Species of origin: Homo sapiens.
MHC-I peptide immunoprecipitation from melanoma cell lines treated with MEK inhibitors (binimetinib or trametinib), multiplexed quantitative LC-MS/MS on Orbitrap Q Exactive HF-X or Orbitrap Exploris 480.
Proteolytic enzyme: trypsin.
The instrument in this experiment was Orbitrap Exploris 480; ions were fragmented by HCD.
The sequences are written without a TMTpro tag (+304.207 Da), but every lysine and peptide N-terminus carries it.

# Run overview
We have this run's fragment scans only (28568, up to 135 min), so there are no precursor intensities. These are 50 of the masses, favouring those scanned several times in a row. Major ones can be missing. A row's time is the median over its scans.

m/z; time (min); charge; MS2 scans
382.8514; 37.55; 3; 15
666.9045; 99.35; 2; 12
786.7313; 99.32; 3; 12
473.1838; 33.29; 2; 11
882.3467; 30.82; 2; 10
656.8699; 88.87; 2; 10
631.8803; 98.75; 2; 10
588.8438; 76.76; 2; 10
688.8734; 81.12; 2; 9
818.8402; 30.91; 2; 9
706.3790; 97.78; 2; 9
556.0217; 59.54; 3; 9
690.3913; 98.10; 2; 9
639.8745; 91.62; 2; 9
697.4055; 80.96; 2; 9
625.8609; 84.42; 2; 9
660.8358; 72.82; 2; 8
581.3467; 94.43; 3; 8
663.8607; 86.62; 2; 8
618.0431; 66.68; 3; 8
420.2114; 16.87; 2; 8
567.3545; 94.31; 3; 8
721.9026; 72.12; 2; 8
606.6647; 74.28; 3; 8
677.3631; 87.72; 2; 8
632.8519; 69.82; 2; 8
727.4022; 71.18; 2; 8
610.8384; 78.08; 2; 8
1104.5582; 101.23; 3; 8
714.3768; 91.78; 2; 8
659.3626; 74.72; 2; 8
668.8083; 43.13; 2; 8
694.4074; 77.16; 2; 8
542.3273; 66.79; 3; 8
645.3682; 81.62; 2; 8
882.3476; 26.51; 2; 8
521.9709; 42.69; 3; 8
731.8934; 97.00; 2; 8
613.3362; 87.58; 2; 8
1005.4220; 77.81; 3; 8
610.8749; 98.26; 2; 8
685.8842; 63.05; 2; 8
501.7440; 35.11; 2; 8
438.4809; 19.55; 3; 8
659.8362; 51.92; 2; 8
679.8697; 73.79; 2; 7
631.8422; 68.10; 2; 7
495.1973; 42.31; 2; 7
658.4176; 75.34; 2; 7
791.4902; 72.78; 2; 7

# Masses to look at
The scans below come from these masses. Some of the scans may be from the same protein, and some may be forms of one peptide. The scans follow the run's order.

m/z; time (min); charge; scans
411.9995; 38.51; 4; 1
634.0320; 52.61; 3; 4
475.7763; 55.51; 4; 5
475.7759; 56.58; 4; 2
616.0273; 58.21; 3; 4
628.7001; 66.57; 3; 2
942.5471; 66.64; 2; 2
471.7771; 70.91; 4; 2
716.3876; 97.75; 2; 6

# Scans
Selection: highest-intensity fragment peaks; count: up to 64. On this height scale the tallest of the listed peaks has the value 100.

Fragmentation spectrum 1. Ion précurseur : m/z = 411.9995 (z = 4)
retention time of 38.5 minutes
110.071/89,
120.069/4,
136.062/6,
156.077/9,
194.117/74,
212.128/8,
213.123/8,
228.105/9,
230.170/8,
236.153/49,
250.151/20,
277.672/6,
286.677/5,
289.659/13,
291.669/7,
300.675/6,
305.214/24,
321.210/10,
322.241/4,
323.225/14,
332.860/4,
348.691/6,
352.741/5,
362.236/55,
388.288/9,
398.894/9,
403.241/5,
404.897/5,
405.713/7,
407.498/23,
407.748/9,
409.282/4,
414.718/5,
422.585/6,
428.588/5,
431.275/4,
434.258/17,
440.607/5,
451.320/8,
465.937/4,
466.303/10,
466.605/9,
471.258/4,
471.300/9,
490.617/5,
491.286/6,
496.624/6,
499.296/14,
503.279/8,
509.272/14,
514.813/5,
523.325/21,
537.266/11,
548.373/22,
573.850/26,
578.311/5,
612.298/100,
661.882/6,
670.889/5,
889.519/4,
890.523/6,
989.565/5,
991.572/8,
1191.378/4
Fragment assignments:
m/z 110.071: imm. H
m/z 362.236: b1
m/z 573.850: y7(2+)
m/z 305.214: cleaved tag
m/z 407.498: precursor-H2O(4+)
m/z 548.373: y2
m/z 523.325: y6(2+)
m/z 250.151: b2(2+)
m/z 499.296: b2
m/z 466.303: y5(2+)
m/z 471.300: a2
m/z 407.748: precursor-H2O(4+) isotope
m/z 398.894: b8(3+)
m/z 451.320: y1
m/z 405.713: b5-H2O(2+)
m/z 291.669: b3-H2O(2+)
m/z 300.675: b3(2+)
m/z 348.691: b4-H2O(2+)
m/z 414.718: b5(2+)
m/z 352.741: y3(2+)
m/z 428.588: y8(3+)
m/z 514.813: y6-NH3(2+)
m/z 409.282: y4(2+)
m/z 471.258: b6(2+)
First choice: GHTNNLRPK, probability 99%
Source protein: Ubiquitin-ribosomal protein eL40 fusion protein (UBA52, P62987)

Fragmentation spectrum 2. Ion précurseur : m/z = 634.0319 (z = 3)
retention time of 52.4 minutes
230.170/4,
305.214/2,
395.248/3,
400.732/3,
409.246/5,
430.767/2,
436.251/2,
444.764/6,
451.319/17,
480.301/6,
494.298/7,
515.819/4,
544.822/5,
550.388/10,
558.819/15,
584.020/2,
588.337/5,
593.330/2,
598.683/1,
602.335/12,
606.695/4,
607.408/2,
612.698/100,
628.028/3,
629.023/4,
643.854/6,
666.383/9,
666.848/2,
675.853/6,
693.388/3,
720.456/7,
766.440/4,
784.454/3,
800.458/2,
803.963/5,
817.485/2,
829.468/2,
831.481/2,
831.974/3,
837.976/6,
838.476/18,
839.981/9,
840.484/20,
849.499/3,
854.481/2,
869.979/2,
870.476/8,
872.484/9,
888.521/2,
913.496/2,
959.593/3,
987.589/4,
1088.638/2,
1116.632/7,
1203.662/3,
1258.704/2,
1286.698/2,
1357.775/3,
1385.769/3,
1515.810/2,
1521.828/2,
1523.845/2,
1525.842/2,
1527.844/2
Fragment assignments:
m/z 612.698: precursor-CH4SO(3+)
m/z 451.319: y1
m/z 558.819: b7(2+)
m/z 602.335: b8(2+)
m/z 550.388: y2
m/z 494.298: b6(2+)
m/z 720.456: y4-CH4SO
m/z 1116.632: b7
m/z 444.764: b5(2+)
m/z 675.853: b9(2+)
m/z 409.246: b4(2+)
m/z 987.589: b6
m/z 766.440: y4-H2O
m/z 849.499: y5-CH4SO
m/z 959.593: a6
m/z 784.454: y4
m/z 1385.769: b10-CH4SO
m/z 628.028: precursor-H2O(3+)
m/z 400.732: b4-NH3(2+)
m/z 1203.662: b8
m/z 817.485: b4
m/z 888.521: b5
m/z 1286.698: b9-CH4SO
m/z 1088.638: a7
m/z 666.848: b9-H2O(2+)
m/z 593.330: b8-H2O(2+)
m/z 436.251: b5-NH3(2+)
m/z 800.458: b4-NH3
m/z 305.214: cleaved tag
m/z 913.496: y5
First choice: RVQEAVESM[Oxidation]VK, probability 99%
Source protein: Protein FAM136A (FAM136A, Q96C01)

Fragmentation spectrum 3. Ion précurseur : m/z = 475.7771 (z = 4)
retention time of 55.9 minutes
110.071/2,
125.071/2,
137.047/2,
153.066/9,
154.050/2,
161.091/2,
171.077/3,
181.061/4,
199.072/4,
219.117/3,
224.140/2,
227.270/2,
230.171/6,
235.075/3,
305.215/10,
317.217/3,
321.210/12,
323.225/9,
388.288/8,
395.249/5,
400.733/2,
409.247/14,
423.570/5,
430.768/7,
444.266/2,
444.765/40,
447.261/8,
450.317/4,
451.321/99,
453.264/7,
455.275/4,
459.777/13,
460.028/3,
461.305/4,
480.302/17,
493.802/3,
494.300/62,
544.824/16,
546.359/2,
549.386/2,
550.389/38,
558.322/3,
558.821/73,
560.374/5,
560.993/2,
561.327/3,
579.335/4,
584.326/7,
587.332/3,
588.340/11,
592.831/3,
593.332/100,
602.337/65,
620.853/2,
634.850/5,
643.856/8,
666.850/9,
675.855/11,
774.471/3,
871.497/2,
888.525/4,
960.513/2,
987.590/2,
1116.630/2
Same neutral mass as scan 2, at another charge, but 4 min later. Recurring here: that scan's b6, b6(2+), b7, b7(2+), b8(2+), b9(2+), y1 and y2.
Fragment assignments:
m/z 593.332: b8-H2O(2+)
m/z 451.321: y1
m/z 558.821: b7(2+)
m/z 602.337: b8(2+)
m/z 494.300: b6(2+)
m/z 444.765: b5(2+)
m/z 550.389: y2
m/z 409.247: b4(2+)
m/z 459.777: precursor-CH4SO(4+)
m/z 675.855: b9(2+)
m/z 305.215: cleaved tag
m/z 666.850: b9-H2O(2+)
m/z 888.525: b5
m/z 460.028: precursor-CH4SO(4+) isotope
m/z 235.075: int SM[Oxidation]
m/z 987.590: b6
m/z 871.497: b5-NH3
m/z 400.733: b4-NH3(2+)
m/z 1116.630: b7
First choice: RVQEAVESM[Oxidation]VK, probability 99%
Source protein: Protein FAM136A (FAM136A, Q96C01)

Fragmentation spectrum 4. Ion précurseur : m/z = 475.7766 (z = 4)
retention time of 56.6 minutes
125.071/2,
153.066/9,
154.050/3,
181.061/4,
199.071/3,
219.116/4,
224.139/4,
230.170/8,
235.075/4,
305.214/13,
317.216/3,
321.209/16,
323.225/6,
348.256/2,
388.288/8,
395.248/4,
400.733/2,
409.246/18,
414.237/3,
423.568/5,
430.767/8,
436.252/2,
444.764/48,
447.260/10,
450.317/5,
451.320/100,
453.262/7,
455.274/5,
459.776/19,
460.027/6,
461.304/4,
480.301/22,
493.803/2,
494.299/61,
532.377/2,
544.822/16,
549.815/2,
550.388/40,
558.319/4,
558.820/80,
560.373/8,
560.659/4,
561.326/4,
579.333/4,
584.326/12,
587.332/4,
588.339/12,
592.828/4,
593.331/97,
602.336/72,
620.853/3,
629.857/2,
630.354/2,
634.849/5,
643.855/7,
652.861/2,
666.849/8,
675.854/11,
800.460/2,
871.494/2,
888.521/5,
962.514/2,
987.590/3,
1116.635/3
The same precursor as scan 3. Recurring here: scan 3's b6, b6(2+), b7, b7(2+), b8(2+), b9(2+), y1 and y2.
Fragment assignments:
m/z 451.320: y1
m/z 593.331: b8-H2O(2+)
m/z 558.820: b7(2+)
m/z 602.336: b8(2+)
m/z 494.299: b6(2+)
m/z 444.764: b5(2+)
m/z 550.388: y2
m/z 459.776: precursor-CH4SO(4+)
m/z 409.246: b4(2+)
m/z 305.214: cleaved tag
m/z 675.854: b9(2+)
m/z 666.849: b9-H2O(2+)
m/z 460.027: precursor-CH4SO(4+) isotope
m/z 888.521: b5
m/z 235.075: int SM[Oxidation]
m/z 1116.635: b7
m/z 987.590: b6
m/z 871.494: b5-NH3
m/z 400.733: b4-NH3(2+)
m/z 532.377: y2-H2O
m/z 800.460: b4-NH3
m/z 436.252: b5-NH3(2+)
m/z 549.815: b7-H2O(2+)
First choice: RVQEAVESM[Oxidation]VK, probability 99%
Source protein: Protein FAM136A (FAM136A, Q96C01)

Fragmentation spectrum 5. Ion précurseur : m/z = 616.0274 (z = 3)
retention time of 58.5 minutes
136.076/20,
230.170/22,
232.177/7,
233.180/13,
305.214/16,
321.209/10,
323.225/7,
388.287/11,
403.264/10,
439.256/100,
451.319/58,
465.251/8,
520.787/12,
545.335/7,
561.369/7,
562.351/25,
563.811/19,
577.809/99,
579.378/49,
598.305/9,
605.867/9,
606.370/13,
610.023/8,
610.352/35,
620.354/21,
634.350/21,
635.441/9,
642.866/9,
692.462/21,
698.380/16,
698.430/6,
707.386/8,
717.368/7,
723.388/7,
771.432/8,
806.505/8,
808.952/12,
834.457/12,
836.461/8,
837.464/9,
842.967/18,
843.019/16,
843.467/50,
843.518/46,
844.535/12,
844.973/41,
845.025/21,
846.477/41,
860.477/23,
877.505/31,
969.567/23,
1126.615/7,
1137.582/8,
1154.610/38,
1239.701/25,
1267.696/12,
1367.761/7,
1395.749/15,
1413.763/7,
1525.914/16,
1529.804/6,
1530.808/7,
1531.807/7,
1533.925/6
Fragment assignments:
m/z 439.256: b5(2+)
m/z 577.809: b7(2+)
m/z 451.319: y1
m/z 579.378: y2
m/z 1154.610: b7
m/z 610.352: precursor-NH3(3+)
m/z 877.505: b5
m/z 562.351: y2-NH3
m/z 1239.701: a8
m/z 969.567: y5
m/z 860.477: b5-NH3
m/z 634.350: b8(2+)
m/z 692.462: y3
m/z 136.076: imm. Y
m/z 698.380: b9(2+)
m/z 305.214: cleaved tag
m/z 1395.749: b9
m/z 1267.696: b8
m/z 520.787: b6(2+)
m/z 1137.582: b7-NH3
m/z 806.505: y4
m/z 610.023: precursor-H2O(3+)
m/z 1367.761: a9
m/z 1126.615: a7
m/z 561.369: y2-H2O
m/z 545.335: b2-NH3
First choice: RTLSDYNIQK, probability 99%
Source protein: Ubiquitin-ribosomal protein eL40 fusion protein (UBA52, P62987) (or a close relative)

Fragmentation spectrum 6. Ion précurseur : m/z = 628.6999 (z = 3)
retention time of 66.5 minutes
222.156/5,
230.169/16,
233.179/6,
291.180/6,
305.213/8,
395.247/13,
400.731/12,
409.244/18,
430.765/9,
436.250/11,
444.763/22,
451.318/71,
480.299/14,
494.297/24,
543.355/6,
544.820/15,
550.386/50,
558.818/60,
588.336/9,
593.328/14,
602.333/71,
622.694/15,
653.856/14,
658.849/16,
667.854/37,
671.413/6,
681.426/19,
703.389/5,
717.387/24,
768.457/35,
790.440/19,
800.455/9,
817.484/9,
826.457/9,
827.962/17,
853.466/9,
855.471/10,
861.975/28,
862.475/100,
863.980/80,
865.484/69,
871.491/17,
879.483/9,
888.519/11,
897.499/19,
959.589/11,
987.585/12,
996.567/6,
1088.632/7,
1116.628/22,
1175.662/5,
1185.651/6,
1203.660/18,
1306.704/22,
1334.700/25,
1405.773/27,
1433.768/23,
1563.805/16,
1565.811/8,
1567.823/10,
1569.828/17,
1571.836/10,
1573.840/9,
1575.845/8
Relative to scan 2, this peptide measures about 16.00 Da lighter. Shared peaks include scan 2's b6, b6(2+), b7, b7(2+), b8, b8(2+), y1 and y2. Moved by the same mass, divided by the ion's charge: scan 2's b9(2+) to 667.854, y4 to 768.457, y5 to 897.499.
Fragment assignments:
m/z 451.318: y1
m/z 602.333: b8(2+)
m/z 558.818: b7(2+)
m/z 550.386: y2
m/z 667.854: b9(2+)
m/z 768.457: y4
m/z 1405.773: y10-H2O
m/z 1334.700: b9
m/z 494.297: b6(2+)
m/z 717.387: b10(2+)
m/z 1433.768: b10
m/z 1116.628: b7
m/z 1306.704: y9-H2O
m/z 444.763: b5(2+)
m/z 681.426: y3
m/z 897.499: y5
m/z 1203.660: b8
m/z 409.244: b4(2+)
m/z 871.491: b5-NH3
m/z 658.849: b9-H2O(2+)
m/z 622.694: precursor-H2O(3+)
m/z 593.328: b8-H2O(2+)
m/z 653.856: y9-H2O(2+)
m/z 987.585: b6
m/z 400.731: b4-NH3(2+)
m/z 959.589: a6
m/z 436.250: b5-NH3(2+)
m/z 888.519: b5
m/z 879.483: y5-H2O
m/z 800.455: b4-NH3
m/z 817.484: b4
m/z 305.213: cleaved tag
m/z 1088.632: a7
m/z 996.567: y6
m/z 671.413: b3-NH3
m/z 1185.651: b8-H2O
m/z 543.355: b2-NH3
m/z 1175.662: a8
m/z 703.389: y10-H2O(2+)
First choice: RVQEAVESMVK, probability 99%
Source protein: Protein FAM136A (FAM136A, Q96C01)

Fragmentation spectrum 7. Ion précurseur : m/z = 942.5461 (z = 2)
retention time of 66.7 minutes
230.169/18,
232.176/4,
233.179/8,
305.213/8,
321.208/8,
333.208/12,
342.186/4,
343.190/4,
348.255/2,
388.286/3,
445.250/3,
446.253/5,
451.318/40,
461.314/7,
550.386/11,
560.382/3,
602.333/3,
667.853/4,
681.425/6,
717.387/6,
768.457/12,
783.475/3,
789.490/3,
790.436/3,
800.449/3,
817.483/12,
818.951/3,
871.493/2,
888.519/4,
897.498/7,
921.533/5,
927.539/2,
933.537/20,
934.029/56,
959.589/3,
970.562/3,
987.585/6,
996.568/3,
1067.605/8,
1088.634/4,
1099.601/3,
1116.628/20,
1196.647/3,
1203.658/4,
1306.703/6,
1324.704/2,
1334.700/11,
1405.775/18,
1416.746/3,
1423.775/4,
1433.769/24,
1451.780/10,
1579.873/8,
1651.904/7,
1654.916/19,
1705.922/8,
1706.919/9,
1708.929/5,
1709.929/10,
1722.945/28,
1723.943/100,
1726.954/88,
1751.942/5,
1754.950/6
The same neutral mass as scan 6, at another charge and at about the same time. Shared peaks include scan 6's b10, b10(2+), y1, y2, y3, y4, y5 and y6.
Fragment assignments:
m/z 934.029: precursor-NH3(2+)
m/z 451.318: y1
m/z 1433.769: b10
m/z 933.537: precursor-H2O(2+)
m/z 1116.628: b7
m/z 1405.775: a10
m/z 768.457: y4
m/z 817.483: b4
m/z 550.386: y2
m/z 1334.700: b9
m/z 305.213: cleaved tag
m/z 1067.605: y7
m/z 461.314: b1
m/z 897.498: y5
m/z 1306.703: y9-H2O
m/z 987.585: b6
m/z 681.425: y3
m/z 717.387: b10(2+)
m/z 1203.658: b8
m/z 667.853: b9(2+)
m/z 1088.634: a7
m/z 888.519: b5
m/z 1423.775: y10
m/z 996.568: y6
m/z 970.562: b6-NH3
m/z 1416.746: b10-NH3
m/z 602.333: b8(2+)
m/z 1099.601: b7-NH3
m/z 789.490: a4
m/z 959.589: a6
m/z 800.449: b4-NH3
m/z 1196.647: y8
m/z 560.382: b2
m/z 1324.704: y9
m/z 871.493: b5-NH3
First choice: RVQEAVESMVK, probability 99%
Source protein: Protein FAM136A (FAM136A, Q96C01)

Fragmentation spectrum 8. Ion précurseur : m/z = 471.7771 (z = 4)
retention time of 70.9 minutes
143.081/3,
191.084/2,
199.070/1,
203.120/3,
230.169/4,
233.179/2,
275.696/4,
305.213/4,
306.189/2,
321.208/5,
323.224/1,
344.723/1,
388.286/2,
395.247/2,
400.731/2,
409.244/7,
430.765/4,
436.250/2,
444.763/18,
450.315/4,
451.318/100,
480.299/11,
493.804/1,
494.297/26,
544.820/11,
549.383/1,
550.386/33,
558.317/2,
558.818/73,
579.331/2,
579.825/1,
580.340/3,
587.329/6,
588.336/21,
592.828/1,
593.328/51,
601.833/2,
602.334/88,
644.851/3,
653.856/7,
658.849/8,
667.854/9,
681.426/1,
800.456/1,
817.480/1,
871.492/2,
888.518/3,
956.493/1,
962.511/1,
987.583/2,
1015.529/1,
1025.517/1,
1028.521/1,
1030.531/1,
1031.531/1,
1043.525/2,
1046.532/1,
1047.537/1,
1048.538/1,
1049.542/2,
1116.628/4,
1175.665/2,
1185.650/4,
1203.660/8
The same neutral mass as scan 6, in a different charge state, but 4 min later. Recurring here: scan 6's b7, b7(2+), b8, b8(2+), b9(2+), y1, y2 and y3.
Fragment assignments:
m/z 451.318: y1
m/z 602.334: b8(2+)
m/z 558.818: b7(2+)
m/z 593.328: b8-H2O(2+)
m/z 550.386: y2
m/z 494.297: b6(2+)
m/z 444.763: b5(2+)
m/z 667.854: b9(2+)
m/z 658.849: b9-H2O(2+)
m/z 1203.660: b8
m/z 409.244: b4(2+)
m/z 653.856: y9-H2O(2+)
m/z 1185.650: b8-H2O
m/z 1116.628: b7
m/z 305.213: cleaved tag
m/z 275.696: y2(2+)
m/z 888.518: b5
m/z 871.492: b5-NH3
m/z 1175.665: a8
m/z 987.583: b6
m/z 400.731: b4-NH3(2+)
m/z 436.250: b5-NH3(2+)
m/z 344.723: b3(2+)
m/z 681.426: y3
m/z 800.456: b4-NH3
m/z 817.480: b4
First choice: RVQEAVESMVK, probability 99%
Source protein: Protein FAM136A (FAM136A, Q96C01)

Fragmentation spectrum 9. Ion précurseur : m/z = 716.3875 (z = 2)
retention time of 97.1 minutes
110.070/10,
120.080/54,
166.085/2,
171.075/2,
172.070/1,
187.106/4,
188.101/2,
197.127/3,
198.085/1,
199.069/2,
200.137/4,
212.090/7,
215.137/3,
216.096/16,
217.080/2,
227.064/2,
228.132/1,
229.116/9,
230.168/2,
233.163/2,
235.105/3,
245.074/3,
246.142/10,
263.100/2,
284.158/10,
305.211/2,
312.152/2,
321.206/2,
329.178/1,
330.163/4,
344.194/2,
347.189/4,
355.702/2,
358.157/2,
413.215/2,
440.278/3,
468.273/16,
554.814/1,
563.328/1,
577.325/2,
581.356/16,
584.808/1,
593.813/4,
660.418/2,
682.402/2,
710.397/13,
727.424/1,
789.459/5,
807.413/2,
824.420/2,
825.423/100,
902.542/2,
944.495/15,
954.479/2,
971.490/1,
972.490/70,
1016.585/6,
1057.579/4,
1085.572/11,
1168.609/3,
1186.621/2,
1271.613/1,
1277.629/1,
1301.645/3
Fragment assignments:
m/z 825.423: b4
m/z 972.490: b5
m/z 120.080: imm. F
m/z 468.273: b1
m/z 581.356: b2
m/z 216.096: int TN
m/z 944.495: a5
m/z 710.397: b3
m/z 1085.572: b6
m/z 246.142: y2
m/z 229.116: y2-NH3
m/z 347.189: y3
m/z 1057.579: a6
m/z 330.163: y3-NH3
m/z 197.127: int IT-H2O
m/z 245.074: int ED
m/z 215.137: int IT
m/z 440.278: a1
m/z 1168.609: b7-H2O
m/z 235.105: int DF-CO
m/z 305.211: cleaved tag
m/z 807.413: b4-H2O
m/z 954.479: b5-H2O
m/z 1186.621: b7
m/z 358.157: int LED
m/z 227.064: int ED-H2O
m/z 682.402: a3
m/z 263.100: int DF
m/z 217.080: int ED-CO
m/z 188.101: int TN-CO
m/z 198.085: int TN-H2O
m/z 228.132: y2-H2O
m/z 329.178: y3-H2O
First choice: YLEDFITNI, probability 99%
Source protein: Exocyst complex component 6 (EXOC6, Q8TAG9)

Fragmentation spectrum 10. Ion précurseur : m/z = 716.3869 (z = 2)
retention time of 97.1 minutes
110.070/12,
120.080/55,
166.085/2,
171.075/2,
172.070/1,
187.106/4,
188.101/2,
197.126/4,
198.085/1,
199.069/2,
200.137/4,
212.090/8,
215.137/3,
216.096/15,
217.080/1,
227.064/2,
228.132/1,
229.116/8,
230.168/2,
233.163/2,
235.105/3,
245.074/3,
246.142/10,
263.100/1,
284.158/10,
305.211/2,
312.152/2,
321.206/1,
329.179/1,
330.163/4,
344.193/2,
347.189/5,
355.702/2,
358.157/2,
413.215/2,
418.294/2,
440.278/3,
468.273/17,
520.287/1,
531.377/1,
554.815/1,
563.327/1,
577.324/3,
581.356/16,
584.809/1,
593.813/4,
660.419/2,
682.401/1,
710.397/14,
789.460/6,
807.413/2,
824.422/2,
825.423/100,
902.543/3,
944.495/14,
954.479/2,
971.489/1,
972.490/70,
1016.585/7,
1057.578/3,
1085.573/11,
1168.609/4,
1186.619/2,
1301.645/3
The same precursor as scan 9 and at about the same time. Shared peaks include that scan's b2, b3, b4, b5, b6, b7, y2 and y3.
Fragment assignments:
m/z 825.423: b4
m/z 972.490: b5
m/z 120.080: imm. F
m/z 468.273: b1
m/z 581.356: b2
m/z 216.096: int TN
m/z 944.495: a5
m/z 710.397: b3
m/z 1085.573: b6
m/z 246.142: y2
m/z 229.116: y2-NH3
m/z 347.189: y3
m/z 330.163: y3-NH3
m/z 1168.609: b7-H2O
m/z 197.126: int IT-H2O
m/z 1057.578: a6
m/z 245.074: int ED
m/z 215.137: int IT
m/z 440.278: a1
m/z 235.105: int DF-CO
m/z 305.211: cleaved tag
m/z 358.157: int LED
m/z 807.413: b4-H2O
m/z 954.479: b5-H2O
m/z 1186.619: b7
m/z 188.101: int TN-CO
m/z 227.064: int ED-H2O
m/z 682.401: a3
m/z 217.080: int ED-CO
m/z 198.085: int TN-H2O
m/z 228.132: y2-H2O
m/z 329.179: y3-H2O
m/z 263.100: int DF
First choice: YLEDFITNI, probability 99%
Source protein: Exocyst complex component 6 (EXOC6, Q8TAG9)

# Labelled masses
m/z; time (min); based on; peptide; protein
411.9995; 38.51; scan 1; GHTNNLRPK; UBA52
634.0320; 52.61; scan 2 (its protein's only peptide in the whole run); RVQEAVESM[Oxidation]VK; FAM136A (rests on one peptide)
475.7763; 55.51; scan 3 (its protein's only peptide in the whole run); RVQEAVESM[Oxidation]VK; FAM136A (rests on one peptide)
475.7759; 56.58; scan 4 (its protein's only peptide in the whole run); RVQEAVESM[Oxidation]VK; FAM136A (rests on one peptide)
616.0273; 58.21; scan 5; RTLSDYNIQK; UBA52 (or a close relative)
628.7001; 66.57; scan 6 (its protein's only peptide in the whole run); RVQEAVESMVK; FAM136A (rests on one peptide)
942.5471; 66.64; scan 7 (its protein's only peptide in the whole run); RVQEAVESMVK; FAM136A (rests on one peptide)
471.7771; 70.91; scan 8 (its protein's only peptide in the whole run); RVQEAVESMVK; FAM136A (rests on one peptide)
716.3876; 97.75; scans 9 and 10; YLEDFITNI; EXOC6

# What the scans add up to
- Scans 1 and 5: 2 peptides of Ubiquitin-ribosomal protein eL40 fusion protein (UBA52, P62987). These scans cover residues 54-63 and 116-124 of its 128 residues. 1 of the peptides could also come from a close relative.